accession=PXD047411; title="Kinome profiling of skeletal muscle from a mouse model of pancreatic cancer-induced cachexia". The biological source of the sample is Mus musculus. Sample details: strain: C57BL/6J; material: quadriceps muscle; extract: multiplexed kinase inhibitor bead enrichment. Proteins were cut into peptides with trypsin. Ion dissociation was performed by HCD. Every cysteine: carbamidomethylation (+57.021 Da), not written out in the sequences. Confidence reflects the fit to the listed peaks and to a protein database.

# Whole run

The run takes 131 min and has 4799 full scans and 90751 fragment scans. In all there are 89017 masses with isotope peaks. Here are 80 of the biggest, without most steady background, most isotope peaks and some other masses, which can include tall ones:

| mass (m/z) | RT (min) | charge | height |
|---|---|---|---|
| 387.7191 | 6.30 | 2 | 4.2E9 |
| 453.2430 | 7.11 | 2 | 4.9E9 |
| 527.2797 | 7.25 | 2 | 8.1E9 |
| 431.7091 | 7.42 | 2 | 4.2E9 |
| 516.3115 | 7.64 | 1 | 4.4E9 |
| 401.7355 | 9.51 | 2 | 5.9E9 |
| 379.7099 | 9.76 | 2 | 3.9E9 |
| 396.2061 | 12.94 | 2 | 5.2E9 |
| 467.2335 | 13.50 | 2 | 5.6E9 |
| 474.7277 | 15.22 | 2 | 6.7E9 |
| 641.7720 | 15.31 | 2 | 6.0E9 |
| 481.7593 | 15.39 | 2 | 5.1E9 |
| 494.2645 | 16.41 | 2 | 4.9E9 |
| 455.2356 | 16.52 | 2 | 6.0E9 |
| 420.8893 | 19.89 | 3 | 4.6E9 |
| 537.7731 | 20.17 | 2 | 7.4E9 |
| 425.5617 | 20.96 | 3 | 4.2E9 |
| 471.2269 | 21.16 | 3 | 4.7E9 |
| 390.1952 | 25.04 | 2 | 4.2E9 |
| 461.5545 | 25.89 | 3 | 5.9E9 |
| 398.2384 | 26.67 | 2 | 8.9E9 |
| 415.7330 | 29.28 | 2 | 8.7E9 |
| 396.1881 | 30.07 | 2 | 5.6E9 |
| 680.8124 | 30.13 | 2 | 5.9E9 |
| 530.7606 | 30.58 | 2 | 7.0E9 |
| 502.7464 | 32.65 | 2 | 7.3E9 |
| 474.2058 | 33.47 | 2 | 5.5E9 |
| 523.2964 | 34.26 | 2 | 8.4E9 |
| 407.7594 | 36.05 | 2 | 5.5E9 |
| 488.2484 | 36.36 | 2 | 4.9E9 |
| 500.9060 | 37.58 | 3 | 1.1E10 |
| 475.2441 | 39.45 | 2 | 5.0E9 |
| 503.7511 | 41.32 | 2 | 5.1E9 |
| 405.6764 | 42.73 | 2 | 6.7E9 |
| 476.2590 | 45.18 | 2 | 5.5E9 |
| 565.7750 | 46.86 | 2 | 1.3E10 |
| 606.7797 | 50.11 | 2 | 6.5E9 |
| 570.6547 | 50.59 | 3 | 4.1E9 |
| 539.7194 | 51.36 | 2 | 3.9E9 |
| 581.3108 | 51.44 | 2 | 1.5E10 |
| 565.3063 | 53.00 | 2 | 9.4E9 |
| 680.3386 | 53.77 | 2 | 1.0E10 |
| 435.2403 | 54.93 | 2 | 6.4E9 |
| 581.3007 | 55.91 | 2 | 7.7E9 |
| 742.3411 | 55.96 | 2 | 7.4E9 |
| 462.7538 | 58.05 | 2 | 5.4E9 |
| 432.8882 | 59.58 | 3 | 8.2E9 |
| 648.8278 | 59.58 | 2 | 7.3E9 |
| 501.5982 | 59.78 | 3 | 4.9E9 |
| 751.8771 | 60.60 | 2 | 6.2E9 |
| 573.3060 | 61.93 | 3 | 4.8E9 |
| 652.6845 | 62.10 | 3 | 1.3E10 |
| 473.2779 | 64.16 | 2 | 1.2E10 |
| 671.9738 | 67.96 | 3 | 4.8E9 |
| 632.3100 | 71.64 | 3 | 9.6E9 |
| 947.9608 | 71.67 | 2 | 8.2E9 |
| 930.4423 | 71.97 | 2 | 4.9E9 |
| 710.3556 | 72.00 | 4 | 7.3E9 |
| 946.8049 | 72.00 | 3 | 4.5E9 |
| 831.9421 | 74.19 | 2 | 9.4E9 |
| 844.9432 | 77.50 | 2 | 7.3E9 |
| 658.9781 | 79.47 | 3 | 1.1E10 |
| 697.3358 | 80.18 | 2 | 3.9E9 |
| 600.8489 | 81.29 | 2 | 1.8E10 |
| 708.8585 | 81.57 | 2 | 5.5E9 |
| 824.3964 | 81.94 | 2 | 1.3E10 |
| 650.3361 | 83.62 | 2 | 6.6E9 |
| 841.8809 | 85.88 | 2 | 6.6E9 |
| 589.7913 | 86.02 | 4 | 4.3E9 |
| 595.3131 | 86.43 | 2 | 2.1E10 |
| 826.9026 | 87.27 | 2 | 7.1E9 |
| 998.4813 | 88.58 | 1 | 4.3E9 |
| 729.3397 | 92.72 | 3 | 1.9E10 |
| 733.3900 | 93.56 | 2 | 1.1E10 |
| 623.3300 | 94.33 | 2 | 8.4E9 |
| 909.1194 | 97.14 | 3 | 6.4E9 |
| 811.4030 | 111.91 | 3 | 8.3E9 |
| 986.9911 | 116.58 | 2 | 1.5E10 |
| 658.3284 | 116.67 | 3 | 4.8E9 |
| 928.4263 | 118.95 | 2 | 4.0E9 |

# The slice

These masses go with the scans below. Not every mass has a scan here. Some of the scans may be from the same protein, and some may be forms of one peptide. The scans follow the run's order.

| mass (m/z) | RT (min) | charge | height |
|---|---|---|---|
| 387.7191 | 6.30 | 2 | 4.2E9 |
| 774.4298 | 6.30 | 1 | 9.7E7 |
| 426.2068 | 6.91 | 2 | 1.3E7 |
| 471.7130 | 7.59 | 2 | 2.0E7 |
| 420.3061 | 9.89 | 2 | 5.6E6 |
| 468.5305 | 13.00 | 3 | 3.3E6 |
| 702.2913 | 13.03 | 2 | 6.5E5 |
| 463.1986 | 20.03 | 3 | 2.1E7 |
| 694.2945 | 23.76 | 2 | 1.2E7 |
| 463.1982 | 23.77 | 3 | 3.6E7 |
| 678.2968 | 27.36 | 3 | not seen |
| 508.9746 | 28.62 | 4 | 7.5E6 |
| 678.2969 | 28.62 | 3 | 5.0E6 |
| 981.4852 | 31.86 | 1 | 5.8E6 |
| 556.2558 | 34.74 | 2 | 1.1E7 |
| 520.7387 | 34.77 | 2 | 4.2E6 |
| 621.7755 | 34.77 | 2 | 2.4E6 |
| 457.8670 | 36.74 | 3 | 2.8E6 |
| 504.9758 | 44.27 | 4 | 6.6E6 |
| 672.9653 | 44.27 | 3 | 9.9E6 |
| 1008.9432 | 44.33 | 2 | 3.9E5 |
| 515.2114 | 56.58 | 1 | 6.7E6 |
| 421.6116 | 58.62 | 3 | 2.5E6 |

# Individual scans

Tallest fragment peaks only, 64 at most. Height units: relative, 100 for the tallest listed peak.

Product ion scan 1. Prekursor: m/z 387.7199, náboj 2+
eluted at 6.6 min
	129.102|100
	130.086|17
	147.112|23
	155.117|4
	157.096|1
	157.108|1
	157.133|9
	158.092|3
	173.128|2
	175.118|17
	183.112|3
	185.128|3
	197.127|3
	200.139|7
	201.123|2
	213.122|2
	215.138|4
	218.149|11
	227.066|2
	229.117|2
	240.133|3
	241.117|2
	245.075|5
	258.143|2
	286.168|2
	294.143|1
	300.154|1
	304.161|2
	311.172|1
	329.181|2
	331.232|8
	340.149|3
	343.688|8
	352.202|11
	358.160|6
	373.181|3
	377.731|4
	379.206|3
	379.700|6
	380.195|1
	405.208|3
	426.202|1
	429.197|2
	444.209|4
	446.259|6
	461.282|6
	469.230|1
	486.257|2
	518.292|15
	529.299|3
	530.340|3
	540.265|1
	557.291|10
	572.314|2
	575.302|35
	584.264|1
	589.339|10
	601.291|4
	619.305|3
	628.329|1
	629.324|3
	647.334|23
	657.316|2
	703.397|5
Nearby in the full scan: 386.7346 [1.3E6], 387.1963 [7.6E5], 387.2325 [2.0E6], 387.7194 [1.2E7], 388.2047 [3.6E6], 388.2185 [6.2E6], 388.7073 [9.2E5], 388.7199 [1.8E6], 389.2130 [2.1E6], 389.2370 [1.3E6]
Assigned peaks: y1 at 147.112 | y2 at 218.149 | y3 at 331.232 | y4 at 446.259 | y5 at 575.302 | y6 at 703.397 | y6^2+ at 352.202 | b2 at 200.139 | b3 at 329.181 | b4 at 444.209 | b5 at 557.291 | b6 at 628.329 | y1-18 at 129.102 | y1-17 at 130.086 | y2-17 at 201.123 | y6-17^2+ at 343.688 | b2-17 at 183.112 | b3-18 at 311.172 | b4-18 at 426.202 | b5-17 at 540.265 | a5 at 529.299 | precursor-17^2+ at 379.206 | int DLA at 300.154 | int EDL-18 at 340.149 | int EDL at 358.160 | int EDLA at 429.197 | int KEDL at 486.257
First choice: AKEDLAK (99%)

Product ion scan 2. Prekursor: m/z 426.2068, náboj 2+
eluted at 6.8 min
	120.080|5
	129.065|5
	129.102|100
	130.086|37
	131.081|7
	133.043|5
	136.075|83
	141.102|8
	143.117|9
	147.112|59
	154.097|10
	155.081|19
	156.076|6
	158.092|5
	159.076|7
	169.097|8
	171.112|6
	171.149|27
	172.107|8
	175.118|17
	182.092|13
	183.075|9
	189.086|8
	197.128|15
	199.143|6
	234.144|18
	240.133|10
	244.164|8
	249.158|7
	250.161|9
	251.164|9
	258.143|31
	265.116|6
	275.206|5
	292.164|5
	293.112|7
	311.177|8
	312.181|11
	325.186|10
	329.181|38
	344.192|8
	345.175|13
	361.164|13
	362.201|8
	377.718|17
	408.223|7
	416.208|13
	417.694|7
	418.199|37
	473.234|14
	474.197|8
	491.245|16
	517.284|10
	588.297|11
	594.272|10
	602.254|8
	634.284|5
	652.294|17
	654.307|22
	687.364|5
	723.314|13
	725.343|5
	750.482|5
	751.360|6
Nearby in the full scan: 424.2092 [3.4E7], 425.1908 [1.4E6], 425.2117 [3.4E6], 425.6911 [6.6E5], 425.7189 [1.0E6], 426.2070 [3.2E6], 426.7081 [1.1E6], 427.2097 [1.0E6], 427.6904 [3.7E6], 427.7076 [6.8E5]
Assigned peaks: y1 at 147.112 | y5 at 594.272 | y6 at 723.314 | b2 at 258.143 | y1-18 at 129.102 | y1-17 at 130.086 | b2-18 at 240.133 | precursor-17^2+ at 417.694
First choice: KEMANMK (90%)

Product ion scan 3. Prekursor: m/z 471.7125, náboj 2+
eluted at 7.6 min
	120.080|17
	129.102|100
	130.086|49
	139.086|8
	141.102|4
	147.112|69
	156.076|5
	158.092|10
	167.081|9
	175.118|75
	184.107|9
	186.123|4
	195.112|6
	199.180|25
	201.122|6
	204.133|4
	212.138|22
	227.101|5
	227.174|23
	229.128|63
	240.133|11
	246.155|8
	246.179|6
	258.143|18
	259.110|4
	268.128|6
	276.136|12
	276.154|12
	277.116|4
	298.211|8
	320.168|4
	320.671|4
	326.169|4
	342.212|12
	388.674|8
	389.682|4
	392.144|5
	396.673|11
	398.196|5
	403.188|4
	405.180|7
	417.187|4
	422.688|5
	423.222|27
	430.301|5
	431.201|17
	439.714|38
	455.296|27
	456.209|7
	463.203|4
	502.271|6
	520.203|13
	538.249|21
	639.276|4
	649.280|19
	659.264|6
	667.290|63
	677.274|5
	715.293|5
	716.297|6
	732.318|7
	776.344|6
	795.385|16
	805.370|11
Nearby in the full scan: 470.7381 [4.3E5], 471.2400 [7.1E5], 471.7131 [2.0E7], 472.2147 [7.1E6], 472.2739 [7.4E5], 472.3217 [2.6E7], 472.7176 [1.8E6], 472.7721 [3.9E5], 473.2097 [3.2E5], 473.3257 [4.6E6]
Assigned peaks: y1 at 147.112 | y2 at 276.154 | y3 at 423.222 | y4 at 538.249 | y5 at 667.290 | y6 at 795.385 | y6^2+ at 398.196 | b2 at 276.136 | b3 at 405.180 | b4 at 520.203 | y1-18 at 129.102 | y1-17 at 130.086 | y2-18 at 258.143 | y5-18 at 649.280 | y6-17^2+ at 389.682 | b2-64 at 212.138 | b2-17 at 259.110 | b4-64 at 456.209 | b6-64 at 732.318 | precursor-64^2+ at 439.714 | precursor-17^2+ at 463.203 | int EDF at 392.144 | imm F at 120.080
First choice: M[+15.9949]KEDFEK (99%)

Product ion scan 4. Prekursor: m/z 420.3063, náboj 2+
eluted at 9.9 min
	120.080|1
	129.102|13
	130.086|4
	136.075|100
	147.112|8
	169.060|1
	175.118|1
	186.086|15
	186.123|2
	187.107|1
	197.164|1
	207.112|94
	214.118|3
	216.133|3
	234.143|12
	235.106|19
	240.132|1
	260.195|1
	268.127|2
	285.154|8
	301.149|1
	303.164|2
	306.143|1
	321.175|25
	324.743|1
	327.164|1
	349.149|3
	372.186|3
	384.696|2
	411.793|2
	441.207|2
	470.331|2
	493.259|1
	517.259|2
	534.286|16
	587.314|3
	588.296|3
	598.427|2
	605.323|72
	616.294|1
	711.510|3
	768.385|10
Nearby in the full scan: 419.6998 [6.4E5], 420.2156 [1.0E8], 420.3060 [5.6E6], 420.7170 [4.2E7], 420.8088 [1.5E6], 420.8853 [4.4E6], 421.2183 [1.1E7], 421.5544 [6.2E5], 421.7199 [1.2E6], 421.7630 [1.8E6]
Assigned peaks: y1 at 147.112 | y2 at 260.195 | y4 at 470.331 | y5 at 598.427 | y6 at 711.510 | y1-18 at 129.102 | y1-17 at 130.086 | precursor-17^2+ at 411.793
First choice: KIKPLLK (85%)

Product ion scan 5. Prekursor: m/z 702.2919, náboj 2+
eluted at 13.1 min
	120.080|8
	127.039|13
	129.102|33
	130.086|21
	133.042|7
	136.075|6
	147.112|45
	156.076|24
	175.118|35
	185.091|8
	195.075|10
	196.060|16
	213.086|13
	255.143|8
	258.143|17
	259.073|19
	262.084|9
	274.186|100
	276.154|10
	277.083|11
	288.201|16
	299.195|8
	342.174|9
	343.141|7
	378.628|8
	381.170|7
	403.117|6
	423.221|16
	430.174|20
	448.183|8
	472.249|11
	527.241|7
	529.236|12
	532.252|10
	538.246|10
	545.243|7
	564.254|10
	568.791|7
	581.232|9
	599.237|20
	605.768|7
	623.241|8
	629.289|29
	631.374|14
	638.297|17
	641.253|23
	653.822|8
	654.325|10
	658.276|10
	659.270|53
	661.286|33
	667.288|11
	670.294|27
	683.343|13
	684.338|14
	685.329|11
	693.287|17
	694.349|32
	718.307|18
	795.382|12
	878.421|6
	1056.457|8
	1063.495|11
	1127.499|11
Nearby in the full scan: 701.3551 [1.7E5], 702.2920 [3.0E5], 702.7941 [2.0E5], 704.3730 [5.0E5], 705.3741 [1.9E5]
Compared with scan 3, the neutral mass is about 461.16 Da heavier. Shared peaks include scan 3's y1, y2, y3, y4, y5 and y6.
Assigned peaks: y1 at 147.112 | y2 at 276.154 | y3 at 423.221 | y4 at 538.246 | y5 at 667.288 | y6 at 795.382 | y8 at 1056.457 | y9 at 1127.499 | y9^2+ at 564.254 | b2 at 277.083 | y1-18 at 129.102 | y1-17 at 130.086 | y2-18 at 258.143 | y7-64 at 878.421 | y9-64 at 1063.495 | y9-64^2+ at 532.252 | b2-64 at 213.086 | b2-18 at 259.073 | precursor-64^2+ at 670.294 | precursor-18^2+ at 693.287 | imm F at 120.080
First choice: EM[+15.9949]ANM[+15.9949]KEDFEK (99%)

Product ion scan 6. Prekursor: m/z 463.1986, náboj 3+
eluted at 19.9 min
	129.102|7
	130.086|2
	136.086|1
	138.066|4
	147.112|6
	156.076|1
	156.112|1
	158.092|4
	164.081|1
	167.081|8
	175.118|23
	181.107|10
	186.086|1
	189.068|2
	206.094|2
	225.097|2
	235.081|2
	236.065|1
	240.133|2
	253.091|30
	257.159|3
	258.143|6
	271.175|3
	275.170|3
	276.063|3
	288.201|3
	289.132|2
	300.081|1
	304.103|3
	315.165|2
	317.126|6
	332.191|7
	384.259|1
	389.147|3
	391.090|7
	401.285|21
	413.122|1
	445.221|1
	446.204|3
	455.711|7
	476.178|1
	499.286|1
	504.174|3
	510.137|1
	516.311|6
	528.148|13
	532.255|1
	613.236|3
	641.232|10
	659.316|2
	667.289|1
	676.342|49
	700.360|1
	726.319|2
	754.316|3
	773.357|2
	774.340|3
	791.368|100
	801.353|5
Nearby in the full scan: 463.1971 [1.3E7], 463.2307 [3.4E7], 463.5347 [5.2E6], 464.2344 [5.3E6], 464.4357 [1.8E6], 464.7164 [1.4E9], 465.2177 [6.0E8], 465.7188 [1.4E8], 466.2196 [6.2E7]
Assigned peaks: y1 at 147.112 | y5 at 667.289 | y1-18 at 129.102 | y1-17 at 130.086 | y2-18 at 258.143
First choice: EMANM[+15.9949]KEDFEK (50%); alternatively EM[+15.9949]ANMKEDFEK (10%)

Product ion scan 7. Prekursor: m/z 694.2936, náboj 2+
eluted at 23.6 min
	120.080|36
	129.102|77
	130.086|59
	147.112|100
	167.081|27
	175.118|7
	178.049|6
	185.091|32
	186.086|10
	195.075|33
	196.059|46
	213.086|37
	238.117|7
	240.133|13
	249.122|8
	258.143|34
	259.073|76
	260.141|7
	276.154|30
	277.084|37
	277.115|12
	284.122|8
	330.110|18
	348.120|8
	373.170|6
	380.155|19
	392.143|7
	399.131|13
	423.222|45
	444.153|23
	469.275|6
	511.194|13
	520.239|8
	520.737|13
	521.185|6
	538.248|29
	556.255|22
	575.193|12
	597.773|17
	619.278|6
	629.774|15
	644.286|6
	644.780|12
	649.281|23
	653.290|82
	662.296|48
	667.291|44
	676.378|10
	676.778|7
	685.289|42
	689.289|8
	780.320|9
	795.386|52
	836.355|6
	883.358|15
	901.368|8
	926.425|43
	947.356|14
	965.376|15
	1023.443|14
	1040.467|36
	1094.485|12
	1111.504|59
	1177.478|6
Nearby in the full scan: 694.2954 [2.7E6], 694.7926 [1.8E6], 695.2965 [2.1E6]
Compared with scan 5, this peptide measures about 16.00 Da lighter. Shared peaks include that scan's b2, y1, y2, y3, y4, y5 and y6. Shifted by that mass, divided by the ion's charge: that scan's y8 to 1040.467, y9 to 1111.504, y9^2+ to 556.255.
Assigned peaks: y1 at 147.112 | y2 at 276.154 | y3 at 423.222 | y4 at 538.248 | y5 at 667.291 | y6 at 795.386 | y7 at 926.425 | y8 at 1040.467 | y8^2+ at 520.737 | y9 at 1111.504 | y9^2+ at 556.255 | y10^2+ at 629.774 | b2 at 277.084 | b3 at 348.120 | y1-18 at 129.102 | y1-17 at 130.086 | y2-18 at 258.143 | y4-18 at 520.239 | y5-18 at 649.281 | y8-17 at 1023.443 | y9-17 at 1094.485 | y10-64^2+ at 597.773 | b2-64 at 213.086 | b2-18 at 259.073 | b3-64 at 284.122 | b3-18 at 330.110 | b4-18 at 444.153 | b5-18 at 575.193 | b8-64 at 901.368 | b8-18 at 947.356 | b10-64 at 1177.478 | precursor-64^2+ at 662.296 | precursor-18^2+ at 685.289 | int AN at 186.086 | int FE-28 at 249.122 | int MK at 260.141 | int FE at 277.115 | int KED at 373.170 | int EDF at 392.143 | int EDFE at 521.185 | imm F at 120.080
First choice: EM[+15.9949]ANMKEDFEK (99%)

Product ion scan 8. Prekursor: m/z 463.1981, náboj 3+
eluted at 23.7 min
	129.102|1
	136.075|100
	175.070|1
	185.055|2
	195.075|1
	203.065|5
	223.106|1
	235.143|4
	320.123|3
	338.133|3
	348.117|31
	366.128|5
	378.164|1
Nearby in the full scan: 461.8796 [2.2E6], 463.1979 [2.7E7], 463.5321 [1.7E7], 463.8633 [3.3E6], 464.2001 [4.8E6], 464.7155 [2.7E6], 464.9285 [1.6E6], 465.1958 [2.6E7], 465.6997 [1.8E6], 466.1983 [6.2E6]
Assigned peaks: y1-18 at 129.102
First choice: EMANM[+15.9949]KEDFEK (35%); alternatively EM[+15.9949]ANMKEDFEK (25%)

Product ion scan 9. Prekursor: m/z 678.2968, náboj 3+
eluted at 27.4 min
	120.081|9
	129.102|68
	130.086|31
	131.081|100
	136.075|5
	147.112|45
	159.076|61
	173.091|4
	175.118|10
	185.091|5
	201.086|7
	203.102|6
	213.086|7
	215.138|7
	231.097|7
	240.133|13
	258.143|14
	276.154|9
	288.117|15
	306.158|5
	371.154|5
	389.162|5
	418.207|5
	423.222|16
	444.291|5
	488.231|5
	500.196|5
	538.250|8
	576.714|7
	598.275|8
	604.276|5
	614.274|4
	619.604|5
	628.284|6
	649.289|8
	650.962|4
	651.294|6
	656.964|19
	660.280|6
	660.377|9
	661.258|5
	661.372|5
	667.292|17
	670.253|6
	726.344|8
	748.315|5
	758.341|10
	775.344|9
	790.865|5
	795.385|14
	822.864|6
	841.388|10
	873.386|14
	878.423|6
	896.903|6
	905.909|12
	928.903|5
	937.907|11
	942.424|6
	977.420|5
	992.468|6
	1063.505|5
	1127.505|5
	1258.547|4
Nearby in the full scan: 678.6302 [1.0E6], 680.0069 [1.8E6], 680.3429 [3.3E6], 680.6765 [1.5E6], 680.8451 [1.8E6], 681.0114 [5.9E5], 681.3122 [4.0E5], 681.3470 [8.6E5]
Relative to scan 5, this peptide measures about 629.30 Da heavier. Shared peaks include scan 5's y1, y2, y3, y4, y5, y6 and y9.
Assigned peaks: y1 at 147.112 | y2 at 276.154 | y3 at 423.222 | y4 at 538.250 | y5 at 667.292 | y6 at 795.385 | y7 at 942.424 | y9 at 1127.505 | y10 at 1258.547 | y12^2+ at 758.341 | y13^2+ at 822.864 | y14^2+ at 873.386 | y15^2+ at 937.907 | y16^3+ at 649.289 | b2 at 159.076 | b3 at 288.117 | b4 at 389.162 | b7 at 775.344 | b9 at 977.420 | b13^2+ at 748.315 | y1-18 at 129.102 | y1-17 at 130.086 | y2-18 at 258.143 | y7-64 at 878.423 | y8-64 at 992.468 | y9-64 at 1063.505 | y12-64^2+ at 726.344 | y13-64^2+ at 790.865 | y14-64^2+ at 841.388 | y15-64^2+ at 905.909 | y15-18^2+ at 928.903 | b4-18 at 371.154 | b5-18 at 500.196 | a2 at 131.081 | precursor-64^3+ at 656.964 | int AE-28 at 173.091 | int AE at 201.086 | int ET-28 at 203.102 | int ET-18 at 213.086 | int ET at 231.097 | int ETEK at 488.231 | imm F at 120.081
First choice: SAETEKEMANM[+15.9949]KEDFEK (99%)

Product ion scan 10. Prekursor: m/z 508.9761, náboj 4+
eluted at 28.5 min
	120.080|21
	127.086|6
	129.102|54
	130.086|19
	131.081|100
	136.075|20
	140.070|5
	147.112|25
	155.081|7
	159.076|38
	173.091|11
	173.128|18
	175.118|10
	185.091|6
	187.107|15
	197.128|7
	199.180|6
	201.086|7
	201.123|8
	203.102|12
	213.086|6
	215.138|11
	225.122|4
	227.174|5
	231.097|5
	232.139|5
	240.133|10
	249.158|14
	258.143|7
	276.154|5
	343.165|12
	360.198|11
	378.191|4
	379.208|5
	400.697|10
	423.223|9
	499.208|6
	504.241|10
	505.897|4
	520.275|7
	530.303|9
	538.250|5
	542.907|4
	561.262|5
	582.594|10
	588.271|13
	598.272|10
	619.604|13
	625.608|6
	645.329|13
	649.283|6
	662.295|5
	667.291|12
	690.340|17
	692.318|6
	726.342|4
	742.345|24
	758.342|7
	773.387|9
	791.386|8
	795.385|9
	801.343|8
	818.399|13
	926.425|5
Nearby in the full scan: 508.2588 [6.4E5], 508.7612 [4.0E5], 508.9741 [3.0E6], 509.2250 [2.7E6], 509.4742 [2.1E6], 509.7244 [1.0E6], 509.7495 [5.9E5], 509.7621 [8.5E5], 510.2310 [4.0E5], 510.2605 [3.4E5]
The same neutral mass as scan 9, in a different charge state. A modification may sit on another residue here, which would move the fragments between the two sites. Shared peaks include scan 9's y1, y2, y3, y4, y5, y6, y12^2+ and y16^3+.
Assigned peaks: y1 at 147.112 | y2 at 276.154 | y3 at 423.223 | y4 at 538.250 | y5 at 667.291 | y6 at 795.385 | y7 at 926.425 | y12^2+ at 758.342 | y12^3+ at 505.897 | y14^3+ at 582.594 | y15^3+ at 625.608 | y16^3+ at 649.283 | b2 at 159.076 | y1-18 at 129.102 | y1-17 at 130.086 | y2-18 at 258.143 | y12-64^2+ at 726.342 | a2 at 131.081 | imm F at 120.080
First choice: SAETEKEM[+15.9949]ANMKEDFEK (90%); alternatively SAETEKEMANM[+15.9949]KEDFEK (10%)

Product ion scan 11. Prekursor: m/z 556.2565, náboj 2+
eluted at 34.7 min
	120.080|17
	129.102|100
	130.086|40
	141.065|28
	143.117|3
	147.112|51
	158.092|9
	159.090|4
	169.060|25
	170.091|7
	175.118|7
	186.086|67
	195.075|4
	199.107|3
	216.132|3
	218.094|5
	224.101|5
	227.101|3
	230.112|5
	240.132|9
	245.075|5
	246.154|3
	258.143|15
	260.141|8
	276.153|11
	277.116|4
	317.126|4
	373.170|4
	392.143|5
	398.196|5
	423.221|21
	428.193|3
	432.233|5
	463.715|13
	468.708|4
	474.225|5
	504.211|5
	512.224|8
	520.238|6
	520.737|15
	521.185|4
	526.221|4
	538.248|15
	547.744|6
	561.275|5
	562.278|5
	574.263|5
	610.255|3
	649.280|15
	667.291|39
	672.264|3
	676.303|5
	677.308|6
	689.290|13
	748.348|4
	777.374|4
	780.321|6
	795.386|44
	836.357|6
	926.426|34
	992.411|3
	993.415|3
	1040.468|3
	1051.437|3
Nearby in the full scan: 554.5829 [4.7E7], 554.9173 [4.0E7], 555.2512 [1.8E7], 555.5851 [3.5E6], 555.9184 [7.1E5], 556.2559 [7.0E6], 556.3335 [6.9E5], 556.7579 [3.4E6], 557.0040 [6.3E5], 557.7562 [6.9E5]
Against scan 3, the neutral mass is about 169.09 Da heavier. Shared peaks include scan 3's y1, y2, y3, y4, y5, y6 and y6^2+. Shifted by that mass: scan 3's b3 to 574.263 (b5 here), b4 to 689.290 (b6 here).
Assigned peaks: y1 at 147.112 | y2 at 276.153 | y3 at 423.221 | y4 at 538.248 | y5 at 667.291 | y6 at 795.386 | y6^2+ at 398.196 | y7 at 926.426 | y7^2+ at 463.715 | y8 at 1040.468 | y8^2+ at 520.737 | b2 at 186.086 | b3 at 317.126 | b5 at 574.263 | b6 at 689.290 | b7 at 836.357 | y1-18 at 129.102 | y1-17 at 130.086 | y2-18 at 258.143 | y4-18 at 520.238 | y5-18 at 649.280 | y6-18 at 777.374 | y8-17^2+ at 512.224 | b2-17 at 169.060 | b4-17 at 428.193 | b6-17 at 672.264 | a2 at 158.092 | precursor-17^2+ at 547.744 | int ED at 245.075 | int MK at 260.141 | int FE at 277.116 | int KED at 373.170 | int EDF at 392.143 | int MKED at 504.211 | int EDFE at 521.185 | imm F at 120.080
First choice: ANMKEDFEK (99%)

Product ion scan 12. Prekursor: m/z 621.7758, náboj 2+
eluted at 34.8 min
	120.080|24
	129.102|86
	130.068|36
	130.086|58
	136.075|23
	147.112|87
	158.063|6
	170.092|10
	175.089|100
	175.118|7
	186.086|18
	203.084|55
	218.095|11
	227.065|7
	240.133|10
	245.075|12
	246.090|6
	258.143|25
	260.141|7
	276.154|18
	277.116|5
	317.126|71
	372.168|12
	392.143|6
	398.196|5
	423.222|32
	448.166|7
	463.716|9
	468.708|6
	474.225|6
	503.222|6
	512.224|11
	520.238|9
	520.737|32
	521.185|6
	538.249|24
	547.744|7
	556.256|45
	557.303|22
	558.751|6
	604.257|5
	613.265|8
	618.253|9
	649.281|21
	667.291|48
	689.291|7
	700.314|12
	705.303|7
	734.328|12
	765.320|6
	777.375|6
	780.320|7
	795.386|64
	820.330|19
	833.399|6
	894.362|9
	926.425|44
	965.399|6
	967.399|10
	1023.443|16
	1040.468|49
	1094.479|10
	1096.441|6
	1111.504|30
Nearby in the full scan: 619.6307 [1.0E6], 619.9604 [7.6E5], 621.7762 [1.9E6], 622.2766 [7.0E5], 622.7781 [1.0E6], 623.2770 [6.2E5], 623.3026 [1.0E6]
Against scan 11, this peptide measures about 131.04 Da heavier. The two peak together, so the shorter may have broken off the longer in the ion source. The peaks in common include that scan's y4, y5, y6, y6^2+, y7, y7^2+, y8 and y8^2+. Shifted by that mass: scan 11's b2 to 317.126 (b3 here), b3 to 448.166 (b4 here), b5 to 705.303 (b6 here), b6 to 820.330 (b7 here), b7 to 967.399 (b8 here).
Assigned peaks: y1 at 147.112 | y2 at 276.154 | y3 at 423.222 | y4 at 538.249 | y5 at 667.291 | y6 at 795.386 | y6^2+ at 398.196 | y7 at 926.425 | y7^2+ at 463.716 | y8 at 1040.468 | y8^2+ at 520.737 | y9 at 1111.504 | y9^2+ at 556.256 | b2 at 203.084 | b3 at 317.126 | b4 at 448.166 | b6 at 705.303 | b7 at 820.330 | b8 at 967.399 | b9 at 1096.441 | y1-18 at 129.102 | y1-17 at 130.086 | y2-18 at 258.143 | y4-18 at 520.238 | y5-18 at 649.281 | y6-18 at 777.375 | y8-17 at 1023.443 | y8-17^2+ at 512.224 | y9-17 at 1094.479 | y9-17^2+ at 547.744 | a2 at 175.089 | precursor-17^2+ at 613.265 | int AN at 186.086 | int NM-28 at 218.095 | int ED-18 at 227.065 | int ED at 245.075 | int NM at 246.090 | int MK at 260.141 | int FE at 277.116 | int EDF at 392.143 | int NMKE at 503.222 | int EDFE at 521.185 | imm F at 120.080
First choice: MANMKEDFEK (99%)

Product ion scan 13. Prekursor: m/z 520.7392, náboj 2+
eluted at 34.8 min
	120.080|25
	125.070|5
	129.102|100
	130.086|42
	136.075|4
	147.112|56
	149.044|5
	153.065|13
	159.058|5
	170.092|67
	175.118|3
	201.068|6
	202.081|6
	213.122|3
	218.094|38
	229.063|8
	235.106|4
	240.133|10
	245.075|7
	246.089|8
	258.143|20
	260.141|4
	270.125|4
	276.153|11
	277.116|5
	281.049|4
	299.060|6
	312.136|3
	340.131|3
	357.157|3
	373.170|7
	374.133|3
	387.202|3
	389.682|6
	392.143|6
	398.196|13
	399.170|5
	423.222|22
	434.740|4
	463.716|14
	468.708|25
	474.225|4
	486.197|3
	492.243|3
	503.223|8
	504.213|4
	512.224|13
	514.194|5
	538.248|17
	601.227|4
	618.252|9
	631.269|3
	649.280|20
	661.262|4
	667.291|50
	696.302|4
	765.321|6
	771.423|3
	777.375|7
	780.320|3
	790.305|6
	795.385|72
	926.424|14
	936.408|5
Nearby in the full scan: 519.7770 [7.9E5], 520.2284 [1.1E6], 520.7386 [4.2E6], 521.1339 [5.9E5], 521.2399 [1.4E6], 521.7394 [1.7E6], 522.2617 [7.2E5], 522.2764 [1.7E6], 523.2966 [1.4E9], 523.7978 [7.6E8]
Against scan 11, this peptide measures about 71.03 Da lighter. The two peak together, so the shorter may have broken off the longer in the ion source. Shared peaks include scan 11's y2, y3, y4, y5, y6, y6^2+, y7 and y7^2+. Shifted by that mass: scan 11's b3 to 246.089 (b2 here), b5 to 503.223 (b4 here), b6 to 618.252 (b5 here), b7 to 765.321 (b6 here).
Assigned peaks: y1 at 147.112 | y2 at 276.153 | y3 at 423.222 | y4 at 538.248 | y5 at 667.291 | y6 at 795.385 | y6^2+ at 398.196 | y7 at 926.424 | y7^2+ at 463.716 | b2 at 246.089 | b4 at 503.223 | b5 at 618.252 | b6 at 765.321 | y1-18 at 129.102 | y1-17 at 130.086 | y2-18 at 258.143 | y5-18 at 649.280 | y6-18 at 777.375 | y6-17^2+ at 389.682 | b2-17 at 229.063 | b3-17 at 357.157 | b4-17 at 486.197 | b5-17 at 601.227 | a2 at 218.094 | precursor-17^2+ at 512.224 | int ED at 245.075 | int MK at 260.141 | int FE at 277.116 | int KED at 373.170 | int EDF-18 at 374.133 | int EDF at 392.143 | int MKED at 504.213 | imm F at 120.080
First choice: NMKEDFEK (99%)

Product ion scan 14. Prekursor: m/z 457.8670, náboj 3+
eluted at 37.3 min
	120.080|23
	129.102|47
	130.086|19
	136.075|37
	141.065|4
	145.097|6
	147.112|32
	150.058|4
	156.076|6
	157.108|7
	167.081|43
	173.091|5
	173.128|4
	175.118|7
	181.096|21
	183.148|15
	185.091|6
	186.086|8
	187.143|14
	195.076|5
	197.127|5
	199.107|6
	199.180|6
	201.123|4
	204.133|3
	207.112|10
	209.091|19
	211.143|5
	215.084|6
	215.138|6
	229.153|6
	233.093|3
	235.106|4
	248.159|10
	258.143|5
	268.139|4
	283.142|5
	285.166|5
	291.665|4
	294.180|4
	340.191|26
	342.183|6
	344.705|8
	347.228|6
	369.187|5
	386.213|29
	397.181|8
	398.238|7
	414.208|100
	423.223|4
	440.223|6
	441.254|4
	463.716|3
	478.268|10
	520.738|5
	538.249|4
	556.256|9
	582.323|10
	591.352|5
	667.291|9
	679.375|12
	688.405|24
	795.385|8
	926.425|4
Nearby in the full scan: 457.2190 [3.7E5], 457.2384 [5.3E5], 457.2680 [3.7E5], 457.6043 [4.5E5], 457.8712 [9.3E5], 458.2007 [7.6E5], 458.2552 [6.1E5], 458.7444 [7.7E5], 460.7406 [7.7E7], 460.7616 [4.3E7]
Compared with scan 7, the neutral mass is about 15.99 Da lighter. Recurring here: scan 7's y1, y3, y4, y5, y6, y7, y8^2+ and y9^2+.
Assigned peaks: y1 at 147.112 | y3 at 423.223 | y4 at 538.249 | y5 at 667.291 | y6 at 795.385 | y7 at 926.425 | y7^2+ at 463.716 | y8^2+ at 520.738 | y9^2+ at 556.256 | y1-18 at 129.102 | y1-17 at 130.086 | y2-18 at 258.143 | a2 at 233.093 | imm F at 120.080
First choice: EMANMKEDFEK (99%)

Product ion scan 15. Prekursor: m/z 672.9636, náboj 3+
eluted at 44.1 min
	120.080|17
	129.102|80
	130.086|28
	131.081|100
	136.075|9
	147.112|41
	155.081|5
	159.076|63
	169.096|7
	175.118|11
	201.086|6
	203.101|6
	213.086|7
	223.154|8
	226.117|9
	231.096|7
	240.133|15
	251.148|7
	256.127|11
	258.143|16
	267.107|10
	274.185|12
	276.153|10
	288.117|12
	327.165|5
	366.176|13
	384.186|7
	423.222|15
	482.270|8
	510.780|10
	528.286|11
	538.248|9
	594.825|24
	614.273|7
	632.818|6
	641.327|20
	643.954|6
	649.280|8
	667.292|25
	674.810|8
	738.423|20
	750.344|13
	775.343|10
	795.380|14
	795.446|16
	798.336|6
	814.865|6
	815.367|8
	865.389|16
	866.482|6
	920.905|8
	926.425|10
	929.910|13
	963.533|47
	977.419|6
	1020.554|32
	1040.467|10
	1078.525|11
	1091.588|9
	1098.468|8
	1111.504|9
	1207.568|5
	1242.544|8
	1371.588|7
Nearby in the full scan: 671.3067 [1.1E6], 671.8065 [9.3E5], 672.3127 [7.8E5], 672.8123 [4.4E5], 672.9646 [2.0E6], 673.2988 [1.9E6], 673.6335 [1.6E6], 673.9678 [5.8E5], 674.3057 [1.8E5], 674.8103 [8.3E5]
Against scan 9, this peptide measures about 16.00 Da lighter. The peaks in common include scan 9's b7, b9, y1, y2, y3, y4, y5 and y6. Moved by the same mass, divided by the ion's charge: that scan's y7 to 926.425, y9 to 1111.504, y10 to 1242.544, y12^2+ to 750.344, y13^2+ to 814.865.
Assigned peaks: y1 at 147.112 | y2 at 276.153 | y3 at 423.222 | y4 at 538.248 | y5 at 667.292 | y6 at 795.380 | y7 at 926.425 | y8 at 1040.467 | y9 at 1111.504 | y10 at 1242.544 | y11 at 1371.588 | y12^2+ at 750.344 | y13^2+ at 814.865 | y14^2+ at 865.389 | y15^2+ at 929.910 | y16^3+ at 643.954 | b2 at 159.076 | b3 at 288.117 | b7 at 775.343 | b9 at 977.419 | y1-18 at 129.102 | y1-17 at 130.086 | y2-18 at 258.143 | y5-18 at 649.280 | y15-18^2+ at 920.905 | a2 at 131.081 | int AE at 201.086 | int ET-28 at 203.101 | int ET-18 at 213.086 | int ET at 231.096 | imm F at 120.080 | y13^2+ M+1 at 815.367
First choice: SAETEKEMANMKEDFEK (99%)

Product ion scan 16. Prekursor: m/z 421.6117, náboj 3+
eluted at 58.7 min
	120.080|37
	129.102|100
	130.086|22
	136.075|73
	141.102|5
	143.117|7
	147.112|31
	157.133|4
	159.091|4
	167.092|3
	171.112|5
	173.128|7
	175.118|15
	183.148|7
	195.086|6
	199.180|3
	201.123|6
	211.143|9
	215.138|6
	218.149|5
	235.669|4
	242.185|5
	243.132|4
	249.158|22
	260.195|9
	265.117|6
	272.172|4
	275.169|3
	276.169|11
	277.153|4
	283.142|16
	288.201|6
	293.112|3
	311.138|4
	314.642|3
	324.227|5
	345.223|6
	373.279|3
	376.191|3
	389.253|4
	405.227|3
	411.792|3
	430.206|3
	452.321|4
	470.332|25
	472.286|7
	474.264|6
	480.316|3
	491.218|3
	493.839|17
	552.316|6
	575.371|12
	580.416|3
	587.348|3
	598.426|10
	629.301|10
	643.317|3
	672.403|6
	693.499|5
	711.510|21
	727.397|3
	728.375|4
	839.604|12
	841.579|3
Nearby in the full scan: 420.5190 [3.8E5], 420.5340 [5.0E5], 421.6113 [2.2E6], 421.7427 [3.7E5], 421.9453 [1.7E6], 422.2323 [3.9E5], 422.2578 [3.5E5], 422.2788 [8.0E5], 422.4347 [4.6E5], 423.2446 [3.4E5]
Relative to scan 4, this peptide measures about 423.22 Da heavier. Recurring here: scan 4's y1, y2, y4, y5 and y6.
Assigned peaks: y1 at 147.112 | y2 at 260.195 | y3 at 373.279 | y4 at 470.332 | y4^2+ at 235.669 | y5 at 598.426 | y6 at 711.510 | y7 at 839.604 | y8^2+ at 493.839 | y9^2+ at 575.371 | b2 at 277.153 | b4 at 552.316 | y1-18 at 129.102 | y1-17 at 130.086 | y2-18 at 242.185 | y4-18 at 452.321 | y7-17^2+ at 411.792 | a2 at 249.158 | int PL-28 at 183.148 | int PL at 211.143 | int FK at 276.169 | int YF-28 at 283.142 | int YF at 311.138 | int PLL at 324.227 | int FKI at 389.253 | imm F at 120.080 | imm Y at 136.075
First choice: LYFKIKPLLK (99%)

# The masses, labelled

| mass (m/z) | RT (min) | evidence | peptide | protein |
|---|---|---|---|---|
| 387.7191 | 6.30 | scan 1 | AKEDLAK | Myh4 (or a close relative) |
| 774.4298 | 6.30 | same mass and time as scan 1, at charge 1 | AKEDLAK | Myh4 (or a close relative) |
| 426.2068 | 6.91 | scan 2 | KEMANMK | Myh4 (or a close relative) |
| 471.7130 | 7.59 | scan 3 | M[+15.9949]KEDFEK | Myh4 |
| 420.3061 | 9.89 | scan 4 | KIKPLLK | Myh4 (or a close relative) |
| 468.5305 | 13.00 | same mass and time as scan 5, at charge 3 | EM[+15.9949]ANM[+15.9949]KEDFEK | Myh4 |
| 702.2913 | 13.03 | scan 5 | EM[+15.9949]ANM[+15.9949]KEDFEK | Myh4 |
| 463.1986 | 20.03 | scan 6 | EMANM[+15.9949]KEDFEK (uncertain) | Myh4, if the peptide is right |
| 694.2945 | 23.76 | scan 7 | EM[+15.9949]ANMKEDFEK | Myh4 |
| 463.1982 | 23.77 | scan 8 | EMANM[+15.9949]KEDFEK (only a guess) | Myh4, if the peptide is right |
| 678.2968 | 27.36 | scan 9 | SAETEKEMANM[+15.9949]KEDFEK | Myh4 |
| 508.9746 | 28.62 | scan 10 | SAETEKEM[+15.9949]ANMKEDFEK (site uncertain) | Myh4 |
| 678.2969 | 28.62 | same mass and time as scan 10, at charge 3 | SAETEKEM[+15.9949]ANMKEDFEK (site uncertain) | Myh4 |
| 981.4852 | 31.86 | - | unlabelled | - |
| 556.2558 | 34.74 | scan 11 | ANMKEDFEK | Myh4 |
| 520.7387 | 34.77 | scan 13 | NMKEDFEK | Myh4 |
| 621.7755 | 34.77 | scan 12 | MANMKEDFEK | Myh4 |
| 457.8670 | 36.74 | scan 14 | EMANMKEDFEK | Myh4 |
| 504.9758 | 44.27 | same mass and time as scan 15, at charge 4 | SAETEKEMANMKEDFEK | Myh4 |
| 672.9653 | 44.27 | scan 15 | SAETEKEMANMKEDFEK | Myh4 |
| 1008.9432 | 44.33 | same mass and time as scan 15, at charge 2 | SAETEKEMANMKEDFEK | Myh4 |
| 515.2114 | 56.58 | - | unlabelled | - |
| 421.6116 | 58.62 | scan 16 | LYFKIKPLLK | Myh4 (or a close relative) |

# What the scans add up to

- Scans 1, 2, 3, 4, 5, 7, 9, 10, 11, 12, 13, 14, 15 and 16: 10 peptides of Myosin-4 (Myh4, Q5SX39). These scans cover residues 836-869 of its 1939 residues. 4 of the peptides could also come from a close relative. Scans 6 and 8 may belong here too.